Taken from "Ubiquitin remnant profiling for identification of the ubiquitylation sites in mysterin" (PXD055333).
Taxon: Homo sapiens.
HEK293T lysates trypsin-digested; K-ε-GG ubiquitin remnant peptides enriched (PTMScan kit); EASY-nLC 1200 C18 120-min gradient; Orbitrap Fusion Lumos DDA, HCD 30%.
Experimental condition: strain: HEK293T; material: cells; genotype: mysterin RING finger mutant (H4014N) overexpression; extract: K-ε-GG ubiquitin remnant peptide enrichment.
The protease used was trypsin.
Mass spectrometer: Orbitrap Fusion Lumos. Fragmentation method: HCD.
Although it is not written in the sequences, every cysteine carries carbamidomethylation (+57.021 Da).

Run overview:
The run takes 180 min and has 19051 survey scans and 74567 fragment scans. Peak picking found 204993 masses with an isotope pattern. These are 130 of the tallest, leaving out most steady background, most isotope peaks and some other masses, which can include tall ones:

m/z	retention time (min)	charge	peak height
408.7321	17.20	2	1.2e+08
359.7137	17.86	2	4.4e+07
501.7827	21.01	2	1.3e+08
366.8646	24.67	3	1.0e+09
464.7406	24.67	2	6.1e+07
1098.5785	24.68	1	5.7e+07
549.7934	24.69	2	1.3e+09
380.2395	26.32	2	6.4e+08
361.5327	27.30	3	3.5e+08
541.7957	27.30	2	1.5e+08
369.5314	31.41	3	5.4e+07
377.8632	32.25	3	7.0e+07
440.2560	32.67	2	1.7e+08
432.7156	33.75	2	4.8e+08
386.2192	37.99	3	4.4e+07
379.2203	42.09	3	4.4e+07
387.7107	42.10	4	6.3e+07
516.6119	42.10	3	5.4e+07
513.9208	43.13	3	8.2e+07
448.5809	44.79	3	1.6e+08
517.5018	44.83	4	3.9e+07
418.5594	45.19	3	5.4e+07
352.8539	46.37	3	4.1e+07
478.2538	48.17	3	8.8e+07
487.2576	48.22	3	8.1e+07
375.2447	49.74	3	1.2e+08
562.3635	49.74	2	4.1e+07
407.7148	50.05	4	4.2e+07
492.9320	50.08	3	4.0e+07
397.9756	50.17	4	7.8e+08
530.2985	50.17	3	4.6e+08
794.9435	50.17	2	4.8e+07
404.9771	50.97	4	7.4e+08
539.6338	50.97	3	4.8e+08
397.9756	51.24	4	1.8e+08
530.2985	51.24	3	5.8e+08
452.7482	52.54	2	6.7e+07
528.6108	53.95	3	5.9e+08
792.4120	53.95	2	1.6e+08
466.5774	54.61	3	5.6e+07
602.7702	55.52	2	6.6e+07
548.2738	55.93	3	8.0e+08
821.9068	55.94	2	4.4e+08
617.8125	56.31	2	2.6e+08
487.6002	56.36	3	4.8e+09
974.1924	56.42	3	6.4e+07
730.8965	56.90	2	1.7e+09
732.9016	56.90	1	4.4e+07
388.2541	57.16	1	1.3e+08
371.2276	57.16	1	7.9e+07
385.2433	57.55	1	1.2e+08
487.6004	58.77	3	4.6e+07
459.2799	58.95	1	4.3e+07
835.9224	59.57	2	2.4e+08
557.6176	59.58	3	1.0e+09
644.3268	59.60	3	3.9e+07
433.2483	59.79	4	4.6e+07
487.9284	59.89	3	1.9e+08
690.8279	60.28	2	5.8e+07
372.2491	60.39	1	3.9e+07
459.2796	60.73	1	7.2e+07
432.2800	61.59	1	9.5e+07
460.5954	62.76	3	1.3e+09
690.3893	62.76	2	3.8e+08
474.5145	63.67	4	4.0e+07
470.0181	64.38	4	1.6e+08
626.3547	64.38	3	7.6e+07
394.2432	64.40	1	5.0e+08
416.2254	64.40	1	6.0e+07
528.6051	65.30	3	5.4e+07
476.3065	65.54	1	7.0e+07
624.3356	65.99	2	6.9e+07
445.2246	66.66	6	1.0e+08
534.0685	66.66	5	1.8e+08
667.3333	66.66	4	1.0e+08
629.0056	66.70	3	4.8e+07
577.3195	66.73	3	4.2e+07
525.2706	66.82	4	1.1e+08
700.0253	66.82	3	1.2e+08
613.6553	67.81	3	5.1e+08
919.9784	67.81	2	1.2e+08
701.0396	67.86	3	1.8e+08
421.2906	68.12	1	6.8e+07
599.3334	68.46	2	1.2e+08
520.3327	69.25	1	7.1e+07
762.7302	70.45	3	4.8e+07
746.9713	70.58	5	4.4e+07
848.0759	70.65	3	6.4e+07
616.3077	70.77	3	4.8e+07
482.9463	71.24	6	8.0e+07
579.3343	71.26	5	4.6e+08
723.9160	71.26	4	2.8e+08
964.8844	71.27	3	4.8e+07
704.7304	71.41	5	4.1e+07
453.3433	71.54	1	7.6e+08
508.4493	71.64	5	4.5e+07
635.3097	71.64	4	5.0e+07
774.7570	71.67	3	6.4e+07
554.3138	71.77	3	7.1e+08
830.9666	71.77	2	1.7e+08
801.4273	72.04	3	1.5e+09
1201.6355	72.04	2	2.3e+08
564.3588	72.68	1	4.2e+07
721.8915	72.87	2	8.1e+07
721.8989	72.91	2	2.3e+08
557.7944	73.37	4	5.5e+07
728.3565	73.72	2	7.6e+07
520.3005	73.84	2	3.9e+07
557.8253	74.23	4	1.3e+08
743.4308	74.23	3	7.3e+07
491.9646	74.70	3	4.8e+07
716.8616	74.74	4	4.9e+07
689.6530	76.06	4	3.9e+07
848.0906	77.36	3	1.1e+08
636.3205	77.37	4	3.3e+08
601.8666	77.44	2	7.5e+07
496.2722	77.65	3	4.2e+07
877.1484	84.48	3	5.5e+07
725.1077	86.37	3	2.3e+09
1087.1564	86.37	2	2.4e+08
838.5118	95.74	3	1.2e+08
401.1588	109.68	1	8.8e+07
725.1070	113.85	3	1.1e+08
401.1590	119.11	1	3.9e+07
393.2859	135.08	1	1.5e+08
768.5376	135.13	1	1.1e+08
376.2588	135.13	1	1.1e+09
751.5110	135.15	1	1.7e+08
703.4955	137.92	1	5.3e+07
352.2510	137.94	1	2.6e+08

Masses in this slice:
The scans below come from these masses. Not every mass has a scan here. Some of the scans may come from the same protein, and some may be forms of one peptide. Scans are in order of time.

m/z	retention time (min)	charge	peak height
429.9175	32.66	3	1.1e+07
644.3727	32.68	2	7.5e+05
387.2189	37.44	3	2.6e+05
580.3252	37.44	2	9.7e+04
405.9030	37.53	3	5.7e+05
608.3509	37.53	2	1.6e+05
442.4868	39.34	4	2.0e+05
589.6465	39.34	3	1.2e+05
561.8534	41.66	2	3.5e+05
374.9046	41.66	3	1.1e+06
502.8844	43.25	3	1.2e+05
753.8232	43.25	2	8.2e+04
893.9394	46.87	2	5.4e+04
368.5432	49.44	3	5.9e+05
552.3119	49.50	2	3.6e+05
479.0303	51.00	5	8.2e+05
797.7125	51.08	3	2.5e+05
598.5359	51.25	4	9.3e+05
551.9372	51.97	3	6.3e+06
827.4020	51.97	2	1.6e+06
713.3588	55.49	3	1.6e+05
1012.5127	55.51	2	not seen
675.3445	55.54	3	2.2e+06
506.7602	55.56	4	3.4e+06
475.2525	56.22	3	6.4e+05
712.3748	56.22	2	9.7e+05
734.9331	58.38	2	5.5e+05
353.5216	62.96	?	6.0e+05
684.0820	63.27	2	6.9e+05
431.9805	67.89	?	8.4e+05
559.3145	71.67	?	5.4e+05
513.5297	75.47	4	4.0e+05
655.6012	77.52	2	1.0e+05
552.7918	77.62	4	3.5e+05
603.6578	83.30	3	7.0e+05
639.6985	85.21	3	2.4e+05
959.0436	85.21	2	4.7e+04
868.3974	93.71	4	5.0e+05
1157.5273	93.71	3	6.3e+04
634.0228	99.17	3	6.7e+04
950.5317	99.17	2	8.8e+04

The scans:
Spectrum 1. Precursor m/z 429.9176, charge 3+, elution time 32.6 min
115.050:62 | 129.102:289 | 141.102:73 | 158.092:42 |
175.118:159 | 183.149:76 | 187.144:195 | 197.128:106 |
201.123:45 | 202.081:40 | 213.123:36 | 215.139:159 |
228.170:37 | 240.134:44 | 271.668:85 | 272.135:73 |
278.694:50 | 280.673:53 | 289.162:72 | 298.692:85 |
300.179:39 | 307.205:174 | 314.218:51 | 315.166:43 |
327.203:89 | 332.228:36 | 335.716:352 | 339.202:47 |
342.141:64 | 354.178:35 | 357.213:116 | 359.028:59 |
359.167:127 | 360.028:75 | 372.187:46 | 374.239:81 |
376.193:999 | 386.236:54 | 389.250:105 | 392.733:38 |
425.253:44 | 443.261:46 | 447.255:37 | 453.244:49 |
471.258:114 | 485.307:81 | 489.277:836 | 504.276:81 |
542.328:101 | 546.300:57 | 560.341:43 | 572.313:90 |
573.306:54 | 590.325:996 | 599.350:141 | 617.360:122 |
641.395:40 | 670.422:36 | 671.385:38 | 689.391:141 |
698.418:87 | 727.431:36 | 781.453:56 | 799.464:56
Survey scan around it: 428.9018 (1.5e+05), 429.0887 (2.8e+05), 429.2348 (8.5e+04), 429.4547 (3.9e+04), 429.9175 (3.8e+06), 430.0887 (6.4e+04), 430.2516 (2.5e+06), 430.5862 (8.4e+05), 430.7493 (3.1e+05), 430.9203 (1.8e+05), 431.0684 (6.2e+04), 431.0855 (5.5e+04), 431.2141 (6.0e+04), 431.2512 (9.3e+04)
Proposed sequence: KVEK(+114.04)VTISNR
Certainty: very strong, 99%
Protein: Heat shock protein HSP 90-beta (HSP90AB1, P08238) (or a close relative)
Fragment ions: 175.118 y(1), 289.162 y(2), 376.193 y(3), 489.277 y(4), 590.325 y(5), 689.391 y(6), 228.170 b(2), 357.213 b(3), 599.350 b(4), 300.179 b(4)(2+), 698.418 b(5), 799.464 b(6), 158.092 y(1)-NH3, 272.135 y(2)-NH3, 359.167 y(3)-NH3, 572.313 y(5)-H2O, 671.385 y(6)-H2O, 339.202 b(3)-H2O, 781.453 b(6)-H2O, 670.422 a(5), 187.144 int TI-CO, 197.128 int TI-H2O, 201.123 int VT, 202.081 int SN, 215.139 int TI, 315.166 int ISN, 354.178 int EK(+114.04)-H2O, 372.187 int EK(+114.04), 425.253 int K(+114.04)VT-H2O, 443.261 int K(+114.04)VT, 453.244 int VEK(+114.04)-H2O, 471.258 int VEK(+114.04)

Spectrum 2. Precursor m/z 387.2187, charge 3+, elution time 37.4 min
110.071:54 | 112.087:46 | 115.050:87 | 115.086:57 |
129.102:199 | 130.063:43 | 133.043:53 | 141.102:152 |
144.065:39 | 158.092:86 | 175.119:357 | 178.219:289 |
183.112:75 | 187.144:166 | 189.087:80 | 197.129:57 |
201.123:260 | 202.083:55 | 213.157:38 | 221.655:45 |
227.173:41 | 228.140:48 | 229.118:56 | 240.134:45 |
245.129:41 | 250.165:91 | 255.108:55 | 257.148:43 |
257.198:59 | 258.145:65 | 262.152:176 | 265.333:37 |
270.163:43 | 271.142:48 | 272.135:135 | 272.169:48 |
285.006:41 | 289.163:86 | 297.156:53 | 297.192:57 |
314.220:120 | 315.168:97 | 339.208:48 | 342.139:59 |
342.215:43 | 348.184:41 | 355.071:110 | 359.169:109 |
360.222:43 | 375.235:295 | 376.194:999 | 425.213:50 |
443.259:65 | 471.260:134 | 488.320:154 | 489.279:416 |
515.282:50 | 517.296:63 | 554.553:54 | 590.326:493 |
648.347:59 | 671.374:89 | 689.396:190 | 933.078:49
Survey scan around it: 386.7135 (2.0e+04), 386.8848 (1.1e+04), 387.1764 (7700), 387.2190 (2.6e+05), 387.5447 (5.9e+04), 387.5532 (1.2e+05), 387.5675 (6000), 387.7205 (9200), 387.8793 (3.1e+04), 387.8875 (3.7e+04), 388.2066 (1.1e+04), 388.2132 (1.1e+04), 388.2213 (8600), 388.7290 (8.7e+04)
Against scan 1, this peptide measures about 128.10 Da lighter. Shared peaks include scan 1's y(1), y(2), y(3), y(4), y(5) and y(6). Shifted by that mass: scan 1's b(3) to 229.118 (b(2) here), b(4) to 471.260 (b(3) here), b(6) to 671.374 (b(5) here).
Proposed sequence: VEK(+114.04)VTISNR
Certainty: very strong, 99%
Protein: Heat shock protein HSP 90-beta (HSP90AB1, P08238) (or a close relative)
Fragment ions: 175.119 y(1), 289.163 y(2), 376.194 y(3), 489.279 y(4), 590.326 y(5), 689.396 y(6), 229.118 b(2), 471.260 b(3), 671.374 b(5), 158.092 y(1)-NH3, 272.135 y(2)-NH3, 359.169 y(3)-NH3, 201.123 a(2), 443.259 a(3), 202.083 int SN, 297.156 int ISN-H2O, 314.220 int K(+114.04)V-CO, 315.168 int ISN, 342.215 int K(+114.04)V, 112.087 imm(R-NH3)

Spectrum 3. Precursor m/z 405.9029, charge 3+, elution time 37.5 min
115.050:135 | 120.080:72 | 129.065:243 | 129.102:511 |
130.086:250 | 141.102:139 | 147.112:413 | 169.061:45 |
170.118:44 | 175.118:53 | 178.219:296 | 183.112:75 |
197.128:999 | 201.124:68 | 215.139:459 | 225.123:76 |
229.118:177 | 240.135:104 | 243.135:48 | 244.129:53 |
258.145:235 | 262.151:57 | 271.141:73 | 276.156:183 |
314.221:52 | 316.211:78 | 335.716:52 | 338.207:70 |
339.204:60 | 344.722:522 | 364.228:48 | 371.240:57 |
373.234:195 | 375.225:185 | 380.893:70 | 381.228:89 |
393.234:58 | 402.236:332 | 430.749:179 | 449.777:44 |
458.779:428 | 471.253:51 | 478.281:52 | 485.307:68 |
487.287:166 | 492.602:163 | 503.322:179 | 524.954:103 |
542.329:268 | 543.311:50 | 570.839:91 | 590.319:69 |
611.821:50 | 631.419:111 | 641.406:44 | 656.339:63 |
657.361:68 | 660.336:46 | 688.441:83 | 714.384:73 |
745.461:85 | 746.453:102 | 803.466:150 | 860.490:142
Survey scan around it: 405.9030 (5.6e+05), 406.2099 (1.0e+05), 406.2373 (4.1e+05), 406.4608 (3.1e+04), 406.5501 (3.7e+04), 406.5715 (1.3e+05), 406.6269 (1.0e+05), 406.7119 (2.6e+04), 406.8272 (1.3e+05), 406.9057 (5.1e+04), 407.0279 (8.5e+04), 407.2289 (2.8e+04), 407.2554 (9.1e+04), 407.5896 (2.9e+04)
Proposed sequence: EILDK(+114.04)KVEK
Certainty: very strong, 99%
Protein: Heat shock protein HSP 90-beta (HSP90AB1, P08238) (or a close relative)
Fragment ions: 147.112 y(1), 276.156 y(2), 375.225 y(3), 503.322 y(4), 745.461 y(5), 373.234 y(5)(2+), 860.490 y(6), 430.749 y(6)(2+), 487.287 y(7)(2+), 243.135 b(2), 471.253 b(4), 129.102 y(1)-H2O, 130.086 y(1)-NH3, 258.145 y(2)-H2O, 485.307 y(4)-H2O, 364.228 y(5)-H2O(2+), 478.281 y(7)-H2O(2+), 225.123 b(2)-H2O, 338.207 b(3)-H2O, 215.139 a(2)

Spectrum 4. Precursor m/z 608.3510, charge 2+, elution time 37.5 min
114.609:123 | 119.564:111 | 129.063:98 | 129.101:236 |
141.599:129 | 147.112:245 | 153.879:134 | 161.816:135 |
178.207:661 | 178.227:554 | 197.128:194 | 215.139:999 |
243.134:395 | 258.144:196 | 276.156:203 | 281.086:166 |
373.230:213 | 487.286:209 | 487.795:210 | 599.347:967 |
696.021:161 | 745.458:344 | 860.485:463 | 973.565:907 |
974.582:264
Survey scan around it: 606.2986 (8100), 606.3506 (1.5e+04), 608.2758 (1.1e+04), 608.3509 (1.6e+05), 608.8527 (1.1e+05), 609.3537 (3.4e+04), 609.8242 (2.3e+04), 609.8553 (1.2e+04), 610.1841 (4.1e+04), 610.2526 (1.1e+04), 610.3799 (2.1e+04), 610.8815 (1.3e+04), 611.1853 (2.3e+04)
Same neutral mass as scan 3, in a different charge state and at about the same time. A modification may sit on another residue here, which would move the fragments between the two sites. The peaks in common include scan 3's b(2), y(1), y(2), y(5), y(5)(2+), y(6) and y(7)(2+).
Proposed sequence: EILDKK(+114.04)VEK
Certainty: weak, 55%
Other possibilities: EILDK(+114.04)KVEK, weak, 45%
Protein: Heat shock protein HSP 90-beta (HSP90AB1, P08238) (or a close relative)
Fragment ions (first sequence): 147.112 y(1), 276.156 y(2), 745.458 y(5), 373.230 y(5)(2+), 860.485 y(6), 973.565 y(7), 487.286 y(7)(2+), 243.134 b(2), 599.347 b(5), 129.101 y(1)-H2O, 258.144 y(2)-H2O, 215.139 a(2)

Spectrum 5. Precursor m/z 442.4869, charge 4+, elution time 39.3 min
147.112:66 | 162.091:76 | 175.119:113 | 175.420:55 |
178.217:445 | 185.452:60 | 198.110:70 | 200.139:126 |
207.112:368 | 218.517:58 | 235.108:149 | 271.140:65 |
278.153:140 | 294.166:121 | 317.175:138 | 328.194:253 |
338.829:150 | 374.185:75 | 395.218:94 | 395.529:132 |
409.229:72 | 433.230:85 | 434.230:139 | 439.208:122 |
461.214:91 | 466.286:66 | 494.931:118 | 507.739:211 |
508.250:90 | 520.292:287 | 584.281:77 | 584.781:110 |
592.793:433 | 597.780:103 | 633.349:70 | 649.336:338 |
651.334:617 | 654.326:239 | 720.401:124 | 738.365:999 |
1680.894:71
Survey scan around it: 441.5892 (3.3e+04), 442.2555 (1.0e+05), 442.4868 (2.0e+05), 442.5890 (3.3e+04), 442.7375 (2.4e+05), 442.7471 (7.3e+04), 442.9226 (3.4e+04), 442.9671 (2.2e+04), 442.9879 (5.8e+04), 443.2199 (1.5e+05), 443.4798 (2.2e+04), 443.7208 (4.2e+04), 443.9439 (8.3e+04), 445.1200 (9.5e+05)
Proposed sequence: NLK(+114.04)LGIHEDSTNRR
Certainty: strong, 90%
Protein: Heat shock protein HSP 90-beta (HSP90AB1, P08238)
Fragment ions: 175.119 y(1), 633.349 y(5), 317.175 y(5)(2+), 439.208 y(7)(2+), 507.739 y(8)(2+), 338.829 y(8)(3+), 592.793 y(10)(2+), 395.529 y(10)(3+), 649.336 y(11)(2+), 433.230 y(11)(3+), 584.281 y(10)-NH3(2+), 200.139 a(2), 584.781 y(10)-NH3(2+) iso1

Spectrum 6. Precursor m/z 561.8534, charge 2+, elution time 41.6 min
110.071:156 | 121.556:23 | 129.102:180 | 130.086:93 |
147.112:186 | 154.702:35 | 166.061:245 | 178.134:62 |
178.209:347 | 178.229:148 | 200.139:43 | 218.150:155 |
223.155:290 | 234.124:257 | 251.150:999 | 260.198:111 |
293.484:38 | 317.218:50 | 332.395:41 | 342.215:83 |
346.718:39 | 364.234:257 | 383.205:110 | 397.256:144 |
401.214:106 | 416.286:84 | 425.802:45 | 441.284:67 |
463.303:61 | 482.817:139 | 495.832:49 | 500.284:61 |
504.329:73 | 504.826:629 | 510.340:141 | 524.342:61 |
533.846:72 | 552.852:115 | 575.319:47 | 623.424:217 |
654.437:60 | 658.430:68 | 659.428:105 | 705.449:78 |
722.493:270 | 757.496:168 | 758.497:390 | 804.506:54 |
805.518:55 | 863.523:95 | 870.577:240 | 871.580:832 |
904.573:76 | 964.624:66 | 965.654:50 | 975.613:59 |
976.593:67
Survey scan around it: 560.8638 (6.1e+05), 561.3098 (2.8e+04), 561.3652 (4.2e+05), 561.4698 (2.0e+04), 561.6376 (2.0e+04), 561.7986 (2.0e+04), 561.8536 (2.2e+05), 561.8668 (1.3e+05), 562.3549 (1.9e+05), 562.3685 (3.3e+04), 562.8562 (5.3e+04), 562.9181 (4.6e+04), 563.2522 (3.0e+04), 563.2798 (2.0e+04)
Proposed sequence: GTK(+114.04)VILHLK
Certainty: very strong, 99%
Protein: Heat shock protein HSP 90-beta (HSP90AB1, P08238) (or a close relative)
Fragment ions: 147.112 y(1), 260.198 y(2), 397.256 y(3), 510.340 y(4), 623.424 y(5), 722.493 y(6), 964.624 y(7), 482.817 y(7)(2+), 401.214 b(3), 500.284 b(4), 976.593 b(8), 129.102 y(1)-H2O, 130.086 y(1)-NH3, 524.342 y(8)-H2O(2+), 383.205 b(3)-H2O, 552.852 parent-H2O(2+), 364.234 int ILH, 463.303 int VILH, 110.071 imm(H)

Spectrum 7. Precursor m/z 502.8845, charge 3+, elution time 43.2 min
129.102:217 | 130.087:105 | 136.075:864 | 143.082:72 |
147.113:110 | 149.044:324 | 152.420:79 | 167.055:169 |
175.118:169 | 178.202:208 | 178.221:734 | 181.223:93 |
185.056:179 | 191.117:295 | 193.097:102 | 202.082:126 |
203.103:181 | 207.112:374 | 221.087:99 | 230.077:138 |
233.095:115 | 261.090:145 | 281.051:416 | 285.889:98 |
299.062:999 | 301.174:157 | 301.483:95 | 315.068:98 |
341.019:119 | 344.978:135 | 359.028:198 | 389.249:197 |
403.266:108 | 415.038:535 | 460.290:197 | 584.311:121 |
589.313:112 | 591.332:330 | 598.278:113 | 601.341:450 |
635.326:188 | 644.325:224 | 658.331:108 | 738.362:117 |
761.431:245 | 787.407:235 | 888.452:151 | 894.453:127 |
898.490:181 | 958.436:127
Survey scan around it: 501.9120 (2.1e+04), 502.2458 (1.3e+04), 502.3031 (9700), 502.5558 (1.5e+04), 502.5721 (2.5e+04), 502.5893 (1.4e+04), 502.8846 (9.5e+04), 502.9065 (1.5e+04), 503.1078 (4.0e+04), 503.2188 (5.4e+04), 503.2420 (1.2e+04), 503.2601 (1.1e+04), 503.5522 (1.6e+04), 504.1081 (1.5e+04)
Proposed sequence: DNSTMGYM(+15.99)MAK(+114.04)K
Certainty: strong, 85%
Other possibilities: DNSTMGYMM(+15.99)AK(+114.04)K, very weak, 15%
Protein: Heat shock protein HSP 90-beta (HSP90AB1, P08238) (or a close relative)
Fragment ions (first sequence): 147.113 y(1), 389.249 y(2), 460.290 y(3), 591.332 y(4), 738.362 y(5), 958.436 y(7), 230.077 b(2), 129.102 y(1)-H2O, 130.087 y(1)-NH3, 894.453 y(7)-CH4SO, 202.082 a(2), 136.075 imm(Y)

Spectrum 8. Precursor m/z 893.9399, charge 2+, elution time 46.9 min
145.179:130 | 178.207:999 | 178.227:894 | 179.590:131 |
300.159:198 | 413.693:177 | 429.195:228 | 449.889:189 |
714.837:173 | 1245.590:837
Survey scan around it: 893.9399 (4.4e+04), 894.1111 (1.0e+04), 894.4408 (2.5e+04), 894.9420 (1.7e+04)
Proposed sequence: EGLELPEDEEEK(+114.04)KK
Certainty: very weak, 30%
Other possibilities: EGLELPEDEEEKK(+114.04)K, very weak, 30%
Protein: Heat shock protein HSP 90-beta (HSP90AB1, P08238) (or a close relative), if the peptide is right
Fragment ions (first sequence): 1245.590 y(9), 300.159 b(3), 429.195 b(4)

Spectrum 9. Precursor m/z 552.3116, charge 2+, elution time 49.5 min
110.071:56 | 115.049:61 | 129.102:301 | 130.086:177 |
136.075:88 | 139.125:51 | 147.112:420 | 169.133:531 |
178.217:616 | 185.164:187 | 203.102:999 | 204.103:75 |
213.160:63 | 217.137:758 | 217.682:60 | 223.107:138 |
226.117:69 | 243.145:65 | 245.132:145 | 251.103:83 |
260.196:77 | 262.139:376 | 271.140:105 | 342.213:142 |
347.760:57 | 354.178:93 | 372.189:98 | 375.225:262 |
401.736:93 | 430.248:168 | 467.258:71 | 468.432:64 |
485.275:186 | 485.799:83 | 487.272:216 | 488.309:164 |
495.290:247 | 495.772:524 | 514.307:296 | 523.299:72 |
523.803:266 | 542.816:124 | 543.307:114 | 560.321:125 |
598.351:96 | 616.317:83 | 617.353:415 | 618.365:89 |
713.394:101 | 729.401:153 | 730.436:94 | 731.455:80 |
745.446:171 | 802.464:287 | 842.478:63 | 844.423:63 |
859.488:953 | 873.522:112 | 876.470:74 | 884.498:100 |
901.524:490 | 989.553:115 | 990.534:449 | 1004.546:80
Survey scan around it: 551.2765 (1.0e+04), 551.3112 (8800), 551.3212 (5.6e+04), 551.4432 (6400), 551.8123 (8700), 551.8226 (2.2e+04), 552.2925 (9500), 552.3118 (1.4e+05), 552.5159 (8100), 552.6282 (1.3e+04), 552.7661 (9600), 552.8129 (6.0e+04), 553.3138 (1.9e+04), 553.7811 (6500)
Proposed sequence: LMK(+114.04)EILDK
Certainty: strong, 95%
Protein: Heat shock protein HSP 90-beta (HSP90AB1, P08238) (or a close relative)
Fragment ions: 147.112 y(1), 262.139 y(2), 375.225 y(3), 488.309 y(4), 617.353 y(5), 859.488 y(6), 430.248 y(6)(2+), 990.534 y(7), 495.772 y(7)(2+), 245.132 b(2), 487.272 b(3), 616.317 b(4), 729.401 b(5), 842.478 b(6), 129.102 y(1)-H2O, 130.086 y(1)-NH3, 217.137 a(2), 543.307 parent-H2O(2+), 354.178 int K(+114.04)E-H2O, 372.189 int K(+114.04)E, 485.275 int K(+114.04)EI

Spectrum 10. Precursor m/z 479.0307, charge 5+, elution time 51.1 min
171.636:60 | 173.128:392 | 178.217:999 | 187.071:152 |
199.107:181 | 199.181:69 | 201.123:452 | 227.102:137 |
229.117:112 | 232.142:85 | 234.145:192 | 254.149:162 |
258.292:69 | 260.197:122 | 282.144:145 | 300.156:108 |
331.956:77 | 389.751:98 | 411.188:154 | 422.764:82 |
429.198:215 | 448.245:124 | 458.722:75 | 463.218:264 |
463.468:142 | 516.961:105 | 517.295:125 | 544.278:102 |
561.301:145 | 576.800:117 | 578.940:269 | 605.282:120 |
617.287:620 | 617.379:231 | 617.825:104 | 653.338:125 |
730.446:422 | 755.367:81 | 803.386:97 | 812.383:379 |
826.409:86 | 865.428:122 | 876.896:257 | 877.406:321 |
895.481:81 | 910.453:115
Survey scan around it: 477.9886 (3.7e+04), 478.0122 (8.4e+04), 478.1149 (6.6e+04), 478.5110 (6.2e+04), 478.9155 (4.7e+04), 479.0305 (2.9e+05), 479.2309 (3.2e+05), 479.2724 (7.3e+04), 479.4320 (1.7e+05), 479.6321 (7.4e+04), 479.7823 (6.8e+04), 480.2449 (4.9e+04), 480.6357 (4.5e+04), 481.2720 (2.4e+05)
Proposed sequence: EGLELPEDEEEKK(+114.04)KMEESK
Certainty: weak, 45%
Other possibilities: EGLELPEDEEEK(+114.04)KKMEESK, very weak, 30%; EGLELPEDEEEKKK(+114.04)MEESK, very weak, 15%
Protein: Heat shock protein HSP 90-beta (HSP90AB1, P08238) (or a close relative)
Fragment ions (first sequence): 234.145 y(2), 561.301 y(8)(2+), 812.383 y(12)(2+), 876.896 y(13)(2+), 617.287 y(14)(3+), 187.071 b(2), 300.156 b(3), 429.198 b(4), 282.144 b(3)-H2O, 411.188 b(4)-H2O

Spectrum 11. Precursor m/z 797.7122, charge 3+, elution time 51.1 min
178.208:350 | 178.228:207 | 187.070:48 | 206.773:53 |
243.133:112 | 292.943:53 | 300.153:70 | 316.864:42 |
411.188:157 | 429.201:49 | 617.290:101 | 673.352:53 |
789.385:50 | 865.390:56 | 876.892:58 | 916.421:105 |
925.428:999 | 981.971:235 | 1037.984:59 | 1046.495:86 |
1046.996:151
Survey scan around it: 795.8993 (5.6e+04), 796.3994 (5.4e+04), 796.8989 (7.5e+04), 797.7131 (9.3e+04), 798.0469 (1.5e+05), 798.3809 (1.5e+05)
Proposed sequence: EGLELPEDEEEKK(+114.04)KMEESK
Certainty: very weak, 30%
Other possibilities: EGLELPEDEEEKKK(+114.04)MEESK, very weak, 30%; EGLELPEDEEEK(+114.04)KKMEESK, very weak, 30%
Protein: Heat shock protein HSP 90-beta (HSP90AB1, P08238) (or a close relative)
Fragment ions (first sequence): 876.892 y(13)(2+), 925.428 y(14)(2+), 981.971 y(15)(2+), 1046.495 y(16)(2+), 187.070 b(2), 300.153 b(3), 429.201 b(4), 916.421 y(14)-H2O(2+), 1037.984 y(16)-NH3(2+), 411.188 b(4)-H2O, 865.390 b(8)-H2O, 243.133 int LE, 1046.996 y(16)(2+) iso1

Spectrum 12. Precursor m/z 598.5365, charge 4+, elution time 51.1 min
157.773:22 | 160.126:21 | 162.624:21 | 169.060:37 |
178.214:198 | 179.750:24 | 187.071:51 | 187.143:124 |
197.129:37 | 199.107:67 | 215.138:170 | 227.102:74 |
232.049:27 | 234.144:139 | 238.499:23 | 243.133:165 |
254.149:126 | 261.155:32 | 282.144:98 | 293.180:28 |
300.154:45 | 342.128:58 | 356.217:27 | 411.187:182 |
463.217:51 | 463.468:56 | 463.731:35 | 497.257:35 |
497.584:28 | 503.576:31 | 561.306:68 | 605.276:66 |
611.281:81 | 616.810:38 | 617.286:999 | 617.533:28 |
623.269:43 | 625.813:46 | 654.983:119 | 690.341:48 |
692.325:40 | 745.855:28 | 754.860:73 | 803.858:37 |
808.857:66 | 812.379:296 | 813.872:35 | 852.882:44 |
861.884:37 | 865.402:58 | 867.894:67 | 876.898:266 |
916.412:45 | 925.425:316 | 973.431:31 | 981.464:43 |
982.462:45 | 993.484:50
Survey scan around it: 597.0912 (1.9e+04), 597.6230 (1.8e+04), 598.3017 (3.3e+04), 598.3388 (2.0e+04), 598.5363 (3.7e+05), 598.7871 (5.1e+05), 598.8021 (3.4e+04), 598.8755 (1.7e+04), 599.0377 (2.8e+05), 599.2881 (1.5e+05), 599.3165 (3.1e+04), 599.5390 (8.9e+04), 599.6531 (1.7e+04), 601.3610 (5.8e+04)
Proposed sequence: EGLELPEDEEEKKK(+114.04)MEESK
Certainty: strong, 85%
Other possibilities: EGLELPEDEEEKK(+114.04)KMEESK, very weak, 10%
Protein: Heat shock protein HSP 90-beta (HSP90AB1, P08238) (or a close relative)
Fragment ions (first sequence): 234.144 y(2), 623.269 y(5), 865.402 y(6), 993.484 y(7), 497.257 y(7)(2+), 561.306 y(8)(2+), 625.813 y(9)(2+), 690.341 y(10)(2+), 754.860 y(11)(2+), 503.576 y(11)(3+), 812.379 y(12)(2+), 876.898 y(13)(2+), 925.425 y(14)(2+), 617.286 y(14)(3+), 654.983 y(15)(3+), 187.071 b(2), 300.154 b(3), 616.810 y(9)-H2O(2+), 745.855 y(11)-H2O(2+), 803.858 y(12)-NH3(2+), 867.894 y(13)-H2O(2+), 916.412 y(14)-H2O(2+), 169.060 b(2)-H2O, 282.144 b(3)-H2O, 411.187 b(4)-H2O, 199.107 int PE-CO, 215.138 int LE-CO, 227.102 int PE, 243.133 int LE, 342.128 int PED, 356.217 int LEL

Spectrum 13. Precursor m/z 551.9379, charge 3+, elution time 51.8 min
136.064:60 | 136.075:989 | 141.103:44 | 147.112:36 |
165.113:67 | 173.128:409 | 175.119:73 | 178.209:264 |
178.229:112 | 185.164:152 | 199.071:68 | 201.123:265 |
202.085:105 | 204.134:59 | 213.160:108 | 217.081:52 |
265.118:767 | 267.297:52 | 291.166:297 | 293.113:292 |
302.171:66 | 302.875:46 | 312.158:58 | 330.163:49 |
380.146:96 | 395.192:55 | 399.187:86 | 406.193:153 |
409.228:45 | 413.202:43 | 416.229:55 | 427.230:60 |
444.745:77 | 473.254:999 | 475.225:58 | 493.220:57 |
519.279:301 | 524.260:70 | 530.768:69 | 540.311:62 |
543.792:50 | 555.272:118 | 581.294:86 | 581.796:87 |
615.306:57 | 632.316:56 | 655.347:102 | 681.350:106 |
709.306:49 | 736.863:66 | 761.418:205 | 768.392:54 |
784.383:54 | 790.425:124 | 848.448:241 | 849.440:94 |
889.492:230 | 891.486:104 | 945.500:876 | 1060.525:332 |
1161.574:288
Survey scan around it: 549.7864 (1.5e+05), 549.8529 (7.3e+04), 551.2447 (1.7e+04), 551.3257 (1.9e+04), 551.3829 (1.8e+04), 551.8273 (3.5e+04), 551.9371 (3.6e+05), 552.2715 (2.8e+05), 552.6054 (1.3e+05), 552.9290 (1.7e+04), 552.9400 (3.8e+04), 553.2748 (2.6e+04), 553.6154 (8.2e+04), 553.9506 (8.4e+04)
Proposed sequence: YESLTDPSK(+114.04)LDSGK
Certainty: very strong, 99%
Protein: Heat shock protein HSP 90-beta (HSP90AB1, P08238) (or a close relative)
Fragment ions: 147.112 y(1), 204.134 y(2), 291.166 y(3), 406.193 y(4), 519.279 y(5), 761.418 y(6), 848.448 y(7), 945.500 y(8), 473.254 y(8)(2+), 1060.525 y(9), 530.768 y(9)(2+), 1161.574 y(10), 581.294 y(10)(2+), 681.350 y(12)(2+), 293.113 b(2), 380.146 b(3), 709.306 b(6), 736.863 y(13)-H2O(2+), 475.225 b(4)-H2O, 265.118 a(2), 173.128 int SL-CO, 199.071 int ES-H2O, 201.123 int SL, 217.081 int ES, 302.171 int SLT, 427.230 int PSK(+114.04), 540.311 int PSK(+114.04)L, 136.075 imm(Y), 581.796 y(10)(2+) iso1

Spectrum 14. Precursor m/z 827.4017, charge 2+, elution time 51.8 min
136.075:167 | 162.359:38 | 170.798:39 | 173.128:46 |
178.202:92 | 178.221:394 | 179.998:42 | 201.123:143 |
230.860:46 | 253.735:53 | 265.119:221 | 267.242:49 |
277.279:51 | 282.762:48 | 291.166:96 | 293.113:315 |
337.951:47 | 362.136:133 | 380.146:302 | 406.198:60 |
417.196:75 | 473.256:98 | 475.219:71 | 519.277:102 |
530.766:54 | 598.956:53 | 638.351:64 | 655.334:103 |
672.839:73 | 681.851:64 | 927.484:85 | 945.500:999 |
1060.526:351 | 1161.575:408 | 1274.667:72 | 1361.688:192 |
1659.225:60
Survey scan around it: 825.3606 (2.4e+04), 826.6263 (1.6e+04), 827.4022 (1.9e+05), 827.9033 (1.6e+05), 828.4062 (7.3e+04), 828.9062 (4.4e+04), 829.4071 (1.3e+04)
Same neutral mass as scan 13, at another charge and at about the same time. Recurring here: scan 13's y(3), y(4), y(5), y(8), y(8)(2+), y(9), y(9)(2+) and y(10).
Proposed sequence: YESLTDPSK(+114.04)LDSGK
Certainty: very strong, 99%
Protein: Heat shock protein HSP 90-beta (HSP90AB1, P08238) (or a close relative)
Fragment ions: 291.166 y(3), 406.198 y(4), 519.277 y(5), 945.500 y(8), 473.256 y(8)(2+), 1060.526 y(9), 530.766 y(9)(2+), 1161.575 y(10), 1274.667 y(11), 1361.688 y(12), 293.113 b(2), 380.146 b(3), 927.484 y(8)-H2O, 672.839 y(12)-NH3(2+), 362.136 b(3)-H2O, 475.219 b(4)-H2O, 265.119 a(2), 173.128 int SL-CO, 201.123 int SL, 417.196 int SLTD, 136.075 imm(Y)

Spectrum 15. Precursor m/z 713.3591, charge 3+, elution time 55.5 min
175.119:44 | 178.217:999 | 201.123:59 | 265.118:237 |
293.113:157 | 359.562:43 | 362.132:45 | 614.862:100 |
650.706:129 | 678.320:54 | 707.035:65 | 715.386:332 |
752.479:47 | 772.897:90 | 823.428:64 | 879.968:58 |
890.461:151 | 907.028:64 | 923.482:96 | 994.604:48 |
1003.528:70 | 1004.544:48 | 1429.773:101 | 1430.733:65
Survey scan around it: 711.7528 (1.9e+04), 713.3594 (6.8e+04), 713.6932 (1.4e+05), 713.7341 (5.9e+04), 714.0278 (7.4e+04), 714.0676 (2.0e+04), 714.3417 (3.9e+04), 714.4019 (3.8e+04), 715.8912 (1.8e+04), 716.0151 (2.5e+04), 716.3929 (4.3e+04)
Proposed sequence: no reliable match

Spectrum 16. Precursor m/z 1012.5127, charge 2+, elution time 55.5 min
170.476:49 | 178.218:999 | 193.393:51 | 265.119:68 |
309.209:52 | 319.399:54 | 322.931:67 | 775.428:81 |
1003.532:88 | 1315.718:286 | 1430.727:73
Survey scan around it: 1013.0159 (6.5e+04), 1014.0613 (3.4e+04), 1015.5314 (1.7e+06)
Proposed sequence: YESLTDPSKLDSGK(+114.04)ELK
Certainty: strong, 85%
Protein: Heat shock protein HSP 90-beta (HSP90AB1, P08238) (or a close relative)
Fragment ions: 775.428 y(6), 1003.532 y(8), 1315.718 y(11), 1430.727 y(12), 265.119 a(2)

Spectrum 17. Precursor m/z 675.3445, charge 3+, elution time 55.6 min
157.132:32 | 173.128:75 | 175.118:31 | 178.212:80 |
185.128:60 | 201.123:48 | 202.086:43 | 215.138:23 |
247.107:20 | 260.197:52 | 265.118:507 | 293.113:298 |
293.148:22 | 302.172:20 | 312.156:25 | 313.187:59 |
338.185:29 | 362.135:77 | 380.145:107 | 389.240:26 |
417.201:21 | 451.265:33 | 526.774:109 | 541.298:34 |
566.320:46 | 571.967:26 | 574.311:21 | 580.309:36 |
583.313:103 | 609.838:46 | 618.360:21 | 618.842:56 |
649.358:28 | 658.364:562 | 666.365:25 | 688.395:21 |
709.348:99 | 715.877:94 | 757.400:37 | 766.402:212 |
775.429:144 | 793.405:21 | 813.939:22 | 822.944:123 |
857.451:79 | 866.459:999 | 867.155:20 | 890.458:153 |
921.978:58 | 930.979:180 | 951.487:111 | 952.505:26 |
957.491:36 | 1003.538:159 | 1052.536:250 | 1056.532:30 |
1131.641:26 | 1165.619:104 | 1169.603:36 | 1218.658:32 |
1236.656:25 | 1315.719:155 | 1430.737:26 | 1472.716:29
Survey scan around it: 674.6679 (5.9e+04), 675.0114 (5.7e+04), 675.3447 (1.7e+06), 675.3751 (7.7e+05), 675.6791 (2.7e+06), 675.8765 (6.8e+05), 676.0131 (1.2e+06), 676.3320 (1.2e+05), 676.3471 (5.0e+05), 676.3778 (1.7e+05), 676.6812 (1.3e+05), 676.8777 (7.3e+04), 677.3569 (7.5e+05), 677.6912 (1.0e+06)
The same neutral mass as scan 16, in a different charge state and at about the same time. Shared peaks include scan 16's y(6), y(8), y(11) and y(12).
Proposed sequence: YESLTDPSKLDSGK(+114.04)ELK
Certainty: very strong, 99%
Protein: Heat shock protein HSP 90-beta (HSP90AB1, P08238) (or a close relative)
Fragment ions: 260.197 y(2), 389.240 y(3), 688.395 y(5), 775.429 y(6), 890.458 y(7), 1003.538 y(8), 1131.641 y(9), 566.320 y(9)(2+), 1218.658 y(10), 609.838 y(10)(2+), 1315.719 y(11), 658.364 y(11)(2+), 1430.737 y(12), 715.877 y(12)(2+), 766.402 y(13)(2+), 822.944 y(14)(2+), 866.459 y(15)(2+), 930.979 y(16)(2+), 293.113 b(2), 380.145 b(3), 649.358 y(11)-H2O(2+), 757.400 y(13)-H2O(2+), 813.939 y(14)-H2O(2+), 857.451 y(15)-H2O(2+), 921.978 y(16)-H2O(2+), 362.135 b(3)-H2O, 265.118 a(2), 173.128 int SL-CO, 201.123 int SL, 215.138 int LT, 302.172 int SLT, 313.187 int PSK, 417.201 int SLTD, 541.298 int PSKLD

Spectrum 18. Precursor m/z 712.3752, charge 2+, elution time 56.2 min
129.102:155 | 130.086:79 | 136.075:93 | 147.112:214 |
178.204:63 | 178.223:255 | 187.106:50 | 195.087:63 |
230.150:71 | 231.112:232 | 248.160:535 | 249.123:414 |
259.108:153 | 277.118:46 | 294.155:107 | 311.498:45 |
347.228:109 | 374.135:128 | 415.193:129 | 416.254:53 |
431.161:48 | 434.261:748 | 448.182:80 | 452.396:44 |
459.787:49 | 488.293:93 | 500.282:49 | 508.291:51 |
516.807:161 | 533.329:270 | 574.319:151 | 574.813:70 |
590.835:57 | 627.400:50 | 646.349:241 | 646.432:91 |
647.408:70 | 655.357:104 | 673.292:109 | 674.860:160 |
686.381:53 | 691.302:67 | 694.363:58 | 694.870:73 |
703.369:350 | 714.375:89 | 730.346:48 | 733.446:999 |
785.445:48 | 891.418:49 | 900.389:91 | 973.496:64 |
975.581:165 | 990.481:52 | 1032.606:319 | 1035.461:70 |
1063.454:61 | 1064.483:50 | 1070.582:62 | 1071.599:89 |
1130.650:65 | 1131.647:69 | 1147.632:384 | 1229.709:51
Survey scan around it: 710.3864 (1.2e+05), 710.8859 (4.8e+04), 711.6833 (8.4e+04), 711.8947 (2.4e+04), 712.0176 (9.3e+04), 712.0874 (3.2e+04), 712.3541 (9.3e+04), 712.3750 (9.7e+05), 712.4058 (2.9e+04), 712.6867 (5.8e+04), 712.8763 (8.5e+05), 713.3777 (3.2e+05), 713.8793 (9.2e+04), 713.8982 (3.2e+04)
Proposed sequence: EFDGK(+114.04)SLVSVTK
Certainty: very strong, 99%
Protein: Heat shock protein HSP 90-beta (HSP90AB1, P08238) (or a close relative)
Fragment ions: 147.112 y(1), 248.160 y(2), 347.228 y(3), 434.261 y(4), 533.329 y(5), 733.446 y(7), 975.581 y(8), 488.293 y(8)(2+), 1032.606 y(9), 516.807 y(9)(2+), 1147.632 y(10), 574.319 y(10)(2+), 277.118 b(2), 691.302 b(5), 891.418 b(7), 990.481 b(8), 129.102 y(1)-H2O, 130.086 y(1)-NH3, 230.150 y(2)-H2O, 416.254 y(4)-H2O, 508.291 y(9)-NH3(2+), 259.108 b(2)-H2O, 374.135 b(3)-H2O, 431.161 b(4)-H2O, 673.292 b(5)-H2O, 249.123 a(2), 703.369 parent-H2O(2+), 187.106 int VS, 415.193 int DGK(+114.04), 500.282 int GK(+114.04)SL

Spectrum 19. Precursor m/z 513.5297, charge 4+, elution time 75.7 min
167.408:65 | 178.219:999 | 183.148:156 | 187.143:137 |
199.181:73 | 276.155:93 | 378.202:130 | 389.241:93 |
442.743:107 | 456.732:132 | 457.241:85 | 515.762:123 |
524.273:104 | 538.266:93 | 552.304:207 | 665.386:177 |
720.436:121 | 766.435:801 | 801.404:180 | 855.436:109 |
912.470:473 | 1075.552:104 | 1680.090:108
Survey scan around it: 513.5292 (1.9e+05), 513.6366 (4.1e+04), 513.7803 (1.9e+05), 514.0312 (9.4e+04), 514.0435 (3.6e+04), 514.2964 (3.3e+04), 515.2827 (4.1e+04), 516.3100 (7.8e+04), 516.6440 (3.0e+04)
Proposed sequence: K(+114.04)HSQFIGYPITLYLEK
Certainty: weak, 50%
Other possibilities: K(+114.04)HSQFLGYPITLYLEK, weak, 50%
Protein: Heat shock protein HSP 90-beta (HSP90AB1, P08238) (or a close relative)
Fragment ions (first sequence): 276.155 y(2), 389.241 y(3), 552.304 y(4), 665.386 y(5), 766.435 y(6), 855.436 b(6), 912.470 b(7), 456.732 b(7)(2+), 1075.552 b(8), 538.266 b(8)(2+), 378.202 int TLY

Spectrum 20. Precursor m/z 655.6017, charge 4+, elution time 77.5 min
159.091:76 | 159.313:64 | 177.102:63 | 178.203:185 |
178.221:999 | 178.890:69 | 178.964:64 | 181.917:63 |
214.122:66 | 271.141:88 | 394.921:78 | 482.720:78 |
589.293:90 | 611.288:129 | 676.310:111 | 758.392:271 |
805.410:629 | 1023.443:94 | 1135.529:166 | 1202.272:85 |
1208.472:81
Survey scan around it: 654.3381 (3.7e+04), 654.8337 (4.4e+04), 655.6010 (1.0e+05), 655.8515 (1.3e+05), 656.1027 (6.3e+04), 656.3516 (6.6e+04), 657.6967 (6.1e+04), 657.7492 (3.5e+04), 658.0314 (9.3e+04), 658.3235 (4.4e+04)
Proposed sequence: IHN(+0.98)GQK(+114.04)LVVPGLLGSMALSNHYR
Certainty: weak, 55%
Protein: F-box only protein 3 (FBXO3, Q9UK99), if the peptide is right
Fragment ions: 589.293 y(4), 676.310 y(5), 1135.529 y(10), 758.392 y(14)(2+)

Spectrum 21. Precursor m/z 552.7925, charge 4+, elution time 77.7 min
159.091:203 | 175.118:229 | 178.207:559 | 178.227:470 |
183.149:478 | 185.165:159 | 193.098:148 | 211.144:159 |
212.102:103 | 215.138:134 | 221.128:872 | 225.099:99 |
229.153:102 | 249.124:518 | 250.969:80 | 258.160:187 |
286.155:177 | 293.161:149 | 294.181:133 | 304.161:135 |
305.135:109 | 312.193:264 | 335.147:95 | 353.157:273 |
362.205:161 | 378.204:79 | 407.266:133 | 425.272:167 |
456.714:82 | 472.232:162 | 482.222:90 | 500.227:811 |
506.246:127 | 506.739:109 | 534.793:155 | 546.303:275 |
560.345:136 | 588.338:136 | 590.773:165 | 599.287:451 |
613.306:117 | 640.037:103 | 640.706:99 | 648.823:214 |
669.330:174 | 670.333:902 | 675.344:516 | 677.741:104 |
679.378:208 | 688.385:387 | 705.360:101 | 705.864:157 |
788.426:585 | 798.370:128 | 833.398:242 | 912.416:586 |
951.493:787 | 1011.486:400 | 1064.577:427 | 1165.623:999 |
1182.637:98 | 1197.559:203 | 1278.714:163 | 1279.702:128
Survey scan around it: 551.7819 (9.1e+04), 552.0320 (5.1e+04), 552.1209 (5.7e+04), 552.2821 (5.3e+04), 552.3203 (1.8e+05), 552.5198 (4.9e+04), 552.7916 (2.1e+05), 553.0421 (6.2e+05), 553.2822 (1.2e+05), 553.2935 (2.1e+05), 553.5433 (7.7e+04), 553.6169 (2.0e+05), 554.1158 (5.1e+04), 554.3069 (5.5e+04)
Proposed sequence: HSQFIGYPITLYLEK(+114.04)ER
Certainty: weak, 50%
Other possibilities: HSQFLGYPITLYLEK(+114.04)ER, weak, 50%
Protein: Heat shock protein HSP 90-beta (HSP90AB1, P08238) (or a close relative)
Fragment ions (first sequence): 175.118 y(1), 304.161 y(2), 546.303 y(3), 675.344 y(4), 788.426 y(5), 951.493 y(6), 1064.577 y(7), 1165.623 y(8), 1278.714 y(9), 688.385 y(10)(2+), 225.099 b(2), 353.157 b(3), 500.227 b(4), 613.306 b(5), 670.333 b(6), 833.398 b(7), 286.155 y(2)-H2O, 679.378 y(10)-H2O(2+), 335.147 b(3)-H2O, 482.222 b(4)-H2O, 472.232 a(4), 183.149 int PI-CO, 211.144 int PI, 215.138 int IT, 294.181 int PIT-H2O, 312.193 int PIT, 378.204 int TLY, 588.338 int PITLY

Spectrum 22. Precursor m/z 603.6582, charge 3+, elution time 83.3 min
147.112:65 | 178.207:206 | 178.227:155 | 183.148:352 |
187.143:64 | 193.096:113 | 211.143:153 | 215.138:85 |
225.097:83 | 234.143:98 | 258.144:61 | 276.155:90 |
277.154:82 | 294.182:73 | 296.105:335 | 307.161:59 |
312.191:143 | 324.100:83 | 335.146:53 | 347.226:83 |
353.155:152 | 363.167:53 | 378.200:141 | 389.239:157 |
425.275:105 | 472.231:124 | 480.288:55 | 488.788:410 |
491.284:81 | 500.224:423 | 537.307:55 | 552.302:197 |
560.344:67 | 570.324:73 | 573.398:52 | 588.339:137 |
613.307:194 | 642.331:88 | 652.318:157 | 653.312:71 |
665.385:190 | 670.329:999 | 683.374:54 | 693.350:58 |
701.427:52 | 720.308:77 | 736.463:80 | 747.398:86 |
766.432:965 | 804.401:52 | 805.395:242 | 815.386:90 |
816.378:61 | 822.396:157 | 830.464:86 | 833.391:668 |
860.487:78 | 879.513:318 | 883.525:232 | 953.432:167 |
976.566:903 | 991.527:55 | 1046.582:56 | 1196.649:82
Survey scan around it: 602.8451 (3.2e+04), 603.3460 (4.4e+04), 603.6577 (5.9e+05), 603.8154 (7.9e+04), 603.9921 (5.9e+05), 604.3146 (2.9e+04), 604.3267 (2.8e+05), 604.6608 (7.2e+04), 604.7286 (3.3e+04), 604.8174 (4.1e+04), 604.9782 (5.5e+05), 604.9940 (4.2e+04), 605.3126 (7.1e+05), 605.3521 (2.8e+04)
Proposed sequence: HSQFIGYPITLYLEK
Certainty: weak, 50%
Other possibilities: HSQFLGYPITLYLEK, weak, 50%
Protein: Heat shock protein HSP 90-beta (HSP90AB1, P08238) (or a close relative)
Fragment ions (first sequence): 147.112 y(1), 276.155 y(2), 389.239 y(3), 552.302 y(4), 665.385 y(5), 766.432 y(6), 879.513 y(7), 976.566 y(8), 488.788 y(8)(2+), 570.324 y(9)(2+), 1196.649 y(10), 225.097 b(2), 353.155 b(3), 500.224 b(4), 613.307 b(5), 307.161 b(5)(2+), 670.329 b(6), 833.391 b(7), 258.144 y(2)-H2O, 335.146 b(3)-H2O, 652.318 b(6)-H2O, 815.386 b(7)-H2O, 472.231 a(4), 642.331 a(6), 805.395 a(7), 183.148 int PI-CO, 187.143 int IT-CO, 211.143 int PI, 215.138 int IT, 277.154 int LY, 294.182 int PIT-H2O, 312.191 int PIT, 363.167 int SQF, 378.200 int TLY, 425.275 int PITL, 491.284 int ITLY, 588.339 int PITLY

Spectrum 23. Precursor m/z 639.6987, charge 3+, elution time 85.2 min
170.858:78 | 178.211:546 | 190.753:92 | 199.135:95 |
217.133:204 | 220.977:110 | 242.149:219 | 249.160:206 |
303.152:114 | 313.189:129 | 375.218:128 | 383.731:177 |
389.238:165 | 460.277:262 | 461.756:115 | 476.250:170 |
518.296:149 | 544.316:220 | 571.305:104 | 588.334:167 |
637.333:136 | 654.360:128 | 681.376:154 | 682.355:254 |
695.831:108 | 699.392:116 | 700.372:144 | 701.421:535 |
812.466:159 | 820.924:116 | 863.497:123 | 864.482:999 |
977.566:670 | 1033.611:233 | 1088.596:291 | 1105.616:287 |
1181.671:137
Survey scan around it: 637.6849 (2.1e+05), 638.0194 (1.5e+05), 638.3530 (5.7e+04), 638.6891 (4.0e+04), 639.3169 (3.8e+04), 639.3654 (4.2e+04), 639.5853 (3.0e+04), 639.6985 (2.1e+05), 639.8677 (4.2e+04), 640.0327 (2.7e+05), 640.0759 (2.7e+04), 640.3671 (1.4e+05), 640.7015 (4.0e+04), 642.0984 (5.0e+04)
Proposed sequence: QSK(+114.04)QLLQLYLQALEK
Certainty: very strong, 99%
Protein: DNA fragmentation factor subunit alpha (DFFA, O00273)
Fragment ions: 389.238 y(3), 460.277 y(4), 588.334 y(5), 701.421 y(6), 864.482 y(7), 977.566 y(8), 1105.616 y(9), 699.392 b(5), 812.466 b(6), 571.305 y(5)-NH3, 1088.596 y(9)-NH3, 544.316 y(9)-H2O(2+), 681.376 b(5)-H2O, 682.355 b(5)-NH3, 461.756 b(7)-H2O(2+), 518.296 b(8)-H2O(2+), 242.149 int QL, 313.189 int LQA, 476.250 int YLQA

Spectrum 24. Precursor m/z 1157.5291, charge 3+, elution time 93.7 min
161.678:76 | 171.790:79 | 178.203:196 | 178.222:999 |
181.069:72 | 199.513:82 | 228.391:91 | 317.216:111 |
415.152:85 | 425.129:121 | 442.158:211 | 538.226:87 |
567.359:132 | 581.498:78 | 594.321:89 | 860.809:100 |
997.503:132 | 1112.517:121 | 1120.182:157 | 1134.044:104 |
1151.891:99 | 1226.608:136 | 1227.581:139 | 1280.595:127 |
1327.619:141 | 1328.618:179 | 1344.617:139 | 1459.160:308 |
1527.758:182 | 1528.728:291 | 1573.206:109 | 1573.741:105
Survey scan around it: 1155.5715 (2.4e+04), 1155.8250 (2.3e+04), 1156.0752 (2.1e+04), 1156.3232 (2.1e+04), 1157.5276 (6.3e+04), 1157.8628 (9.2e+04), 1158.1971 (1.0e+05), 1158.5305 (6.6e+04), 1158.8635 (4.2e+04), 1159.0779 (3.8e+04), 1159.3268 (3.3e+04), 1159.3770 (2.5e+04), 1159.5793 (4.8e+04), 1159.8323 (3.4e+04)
Proposed sequence: NPDDITQEEYGEFYK(+114.04)SLTNDWEDHLAVK
Certainty: strong, 90%
Protein: Heat shock protein HSP 90-beta (HSP90AB1, P08238)
Fragment ions: 317.216 y(3), 567.359 y(5), 997.503 y(8), 1112.517 y(9), 1327.619 y(11), 1527.758 y(13), 442.158 b(4), 425.129 b(4)-NH3, 1328.618 y(11) iso1

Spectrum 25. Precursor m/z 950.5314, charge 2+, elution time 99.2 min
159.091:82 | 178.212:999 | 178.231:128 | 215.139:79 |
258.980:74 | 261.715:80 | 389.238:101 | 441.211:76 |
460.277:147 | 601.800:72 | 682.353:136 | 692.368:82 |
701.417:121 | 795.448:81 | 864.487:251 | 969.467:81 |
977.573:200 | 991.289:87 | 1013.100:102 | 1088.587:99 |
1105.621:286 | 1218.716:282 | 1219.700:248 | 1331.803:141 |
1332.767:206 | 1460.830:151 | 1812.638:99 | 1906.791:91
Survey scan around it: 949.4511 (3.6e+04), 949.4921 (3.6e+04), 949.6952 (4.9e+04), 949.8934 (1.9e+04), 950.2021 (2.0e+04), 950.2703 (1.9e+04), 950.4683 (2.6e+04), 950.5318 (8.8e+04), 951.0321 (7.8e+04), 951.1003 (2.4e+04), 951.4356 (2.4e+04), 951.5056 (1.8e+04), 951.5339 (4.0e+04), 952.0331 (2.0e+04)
Against scan 23, the neutral mass is about 17.03 Da lighter. Recurring here: scan 23's y(3), y(4), y(6), y(7), y(8) and y(9). Moved by the same mass: that scan's b(5) to 682.353, b(6) to 795.448.
Proposed sequence: (-17.03)-QSK(+114.04)QLLQLYLQALEK
Certainty: very strong, 99%
Protein: DNA fragmentation factor subunit alpha (DFFA, O00273)
Fragment ions: 389.238 y(3), 460.277 y(4), 701.417 y(6), 864.487 y(7), 977.573 y(8), 1105.621 y(9), 1218.716 y(10), 1331.803 y(11), 441.211 b(3), 682.353 b(5), 795.448 b(6), 1088.587 y(9)-NH3

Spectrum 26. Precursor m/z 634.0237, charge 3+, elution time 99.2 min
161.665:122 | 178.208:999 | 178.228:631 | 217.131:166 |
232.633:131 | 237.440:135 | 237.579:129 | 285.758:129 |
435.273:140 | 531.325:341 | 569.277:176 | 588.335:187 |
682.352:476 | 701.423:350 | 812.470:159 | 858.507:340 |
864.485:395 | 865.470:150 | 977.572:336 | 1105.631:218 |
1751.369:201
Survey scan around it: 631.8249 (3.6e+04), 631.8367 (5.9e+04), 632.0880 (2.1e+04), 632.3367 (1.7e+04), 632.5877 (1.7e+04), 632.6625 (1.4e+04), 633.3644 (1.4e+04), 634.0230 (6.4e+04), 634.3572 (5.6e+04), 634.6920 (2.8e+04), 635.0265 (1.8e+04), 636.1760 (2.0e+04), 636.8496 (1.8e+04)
The same neutral mass as scan 25, at another charge and at about the same time. The peaks in common include scan 25's b(5), y(6), y(7), y(8) and y(9).
Proposed sequence: (-17.03)-QSK(+114.04)QLLQLYLQALEK
Certainty: very strong, 99%
Protein: DNA fragmentation factor subunit alpha (DFFA, O00273)
Fragment ions: 588.335 y(5), 701.423 y(6), 864.485 y(7), 977.572 y(8), 1105.631 y(9), 569.277 b(4), 682.352 b(5)

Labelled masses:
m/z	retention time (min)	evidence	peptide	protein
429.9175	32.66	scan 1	KVEK(+114.04)VTISNR	HSP90AB1 (or a close relative)
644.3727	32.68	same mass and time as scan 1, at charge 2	KVEK(+114.04)VTISNR	HSP90AB1 (or a close relative)
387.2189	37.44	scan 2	VEK(+114.04)VTISNR	HSP90AB1 (or a close relative)
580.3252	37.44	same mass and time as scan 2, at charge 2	VEK(+114.04)VTISNR	HSP90AB1 (or a close relative)
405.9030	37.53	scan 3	EILDK(+114.04)KVEK	HSP90AB1 (or a close relative)
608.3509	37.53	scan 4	EILDKK(+114.04)VEK (site uncertain)	HSP90AB1 (or a close relative)
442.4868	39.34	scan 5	NLK(+114.04)LGIHEDSTNRR	HSP90AB1
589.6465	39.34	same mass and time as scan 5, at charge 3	NLK(+114.04)LGIHEDSTNRR	HSP90AB1
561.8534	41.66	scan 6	GTK(+114.04)VILHLK	HSP90AB1 (or a close relative)
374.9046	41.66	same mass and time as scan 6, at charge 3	GTK(+114.04)VILHLK	HSP90AB1 (or a close relative)
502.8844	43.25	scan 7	DNSTMGYM(+15.99)MAK(+114.04)K (site uncertain)	HSP90AB1 (or a close relative)
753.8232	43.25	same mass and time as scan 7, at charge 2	DNSTMGYM(+15.99)MAK(+114.04)K (site uncertain)	HSP90AB1 (or a close relative)
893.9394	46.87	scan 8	EGLELPEDEEEK(+114.04)KK (only a guess)	HSP90AB1 (or a close relative), if the peptide is right
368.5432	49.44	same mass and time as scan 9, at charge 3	LMK(+114.04)EILDK	HSP90AB1 (or a close relative)
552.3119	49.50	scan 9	LMK(+114.04)EILDK	HSP90AB1 (or a close relative)
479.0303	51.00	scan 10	EGLELPEDEEEKK(+114.04)KMEESK (site uncertain)	HSP90AB1 (or a close relative)
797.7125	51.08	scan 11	EGLELPEDEEEKK(+114.04)KMEESK (site uncertain)	HSP90AB1 (or a close relative)
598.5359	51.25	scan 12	EGLELPEDEEEKKK(+114.04)MEESK (site uncertain)	HSP90AB1 (or a close relative)
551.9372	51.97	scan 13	YESLTDPSK(+114.04)LDSGK	HSP90AB1 (or a close relative)
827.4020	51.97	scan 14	YESLTDPSK(+114.04)LDSGK	HSP90AB1 (or a close relative)
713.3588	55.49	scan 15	no label	-
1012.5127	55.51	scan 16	YESLTDPSKLDSGK(+114.04)ELK	HSP90AB1 (or a close relative)
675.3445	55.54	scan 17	YESLTDPSKLDSGK(+114.04)ELK	HSP90AB1 (or a close relative)
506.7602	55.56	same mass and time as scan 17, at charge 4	YESLTDPSKLDSGK(+114.04)ELK	HSP90AB1 (or a close relative)
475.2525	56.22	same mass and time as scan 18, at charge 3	EFDGK(+114.04)SLVSVTK	HSP90AB1 (or a close relative)
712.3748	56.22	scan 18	EFDGK(+114.04)SLVSVTK	HSP90AB1 (or a close relative)
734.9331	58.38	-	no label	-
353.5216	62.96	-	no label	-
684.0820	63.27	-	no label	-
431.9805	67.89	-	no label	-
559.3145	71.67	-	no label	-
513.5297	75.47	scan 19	K(+114.04)HSQFIGYPITLYLEK (I or L uncertain)	HSP90AB1 (or a close relative)
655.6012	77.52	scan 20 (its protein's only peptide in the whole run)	IHN(+0.98)GQK(+114.04)LVVPGLLGSMALSNHYR (uncertain)	FBXO3, if the peptide is right (rests on one peptide)
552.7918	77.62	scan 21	HSQFIGYPITLYLEK(+114.04)ER (I or L uncertain)	HSP90AB1 (or a close relative)
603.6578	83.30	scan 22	HSQFIGYPITLYLEK (I or L uncertain)	HSP90AB1 (or a close relative)
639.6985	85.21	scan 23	QSK(+114.04)QLLQLYLQALEK	DFFA
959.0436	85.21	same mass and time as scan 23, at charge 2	QSK(+114.04)QLLQLYLQALEK	DFFA
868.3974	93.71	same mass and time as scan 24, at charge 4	NPDDITQEEYGEFYK(+114.04)SLTNDWEDHLAVK	HSP90AB1
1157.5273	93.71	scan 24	NPDDITQEEYGEFYK(+114.04)SLTNDWEDHLAVK	HSP90AB1
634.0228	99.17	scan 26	(-17.03)-QSK(+114.04)QLLQLYLQALEK	DFFA
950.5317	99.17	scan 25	(-17.03)-QSK(+114.04)QLLQLYLQALEK	DFFA

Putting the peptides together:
- Scans 1, 2, 3, 4, 5, 6, 7, 9, 10, 11, 12, 13, 14, 16, 17, 18, 19, 21, 22 and 24: 15 peptides of Heat shock protein HSP 90-beta (HSP90AB1, P08238). These scans cover residues 56-72, 178-186, 204-221, 292-319, 436-449, 527-557, 566-583 and 613-624 of its 724 residues. 13 of the peptides could also come from a close relative. Scan 8 may belong here too.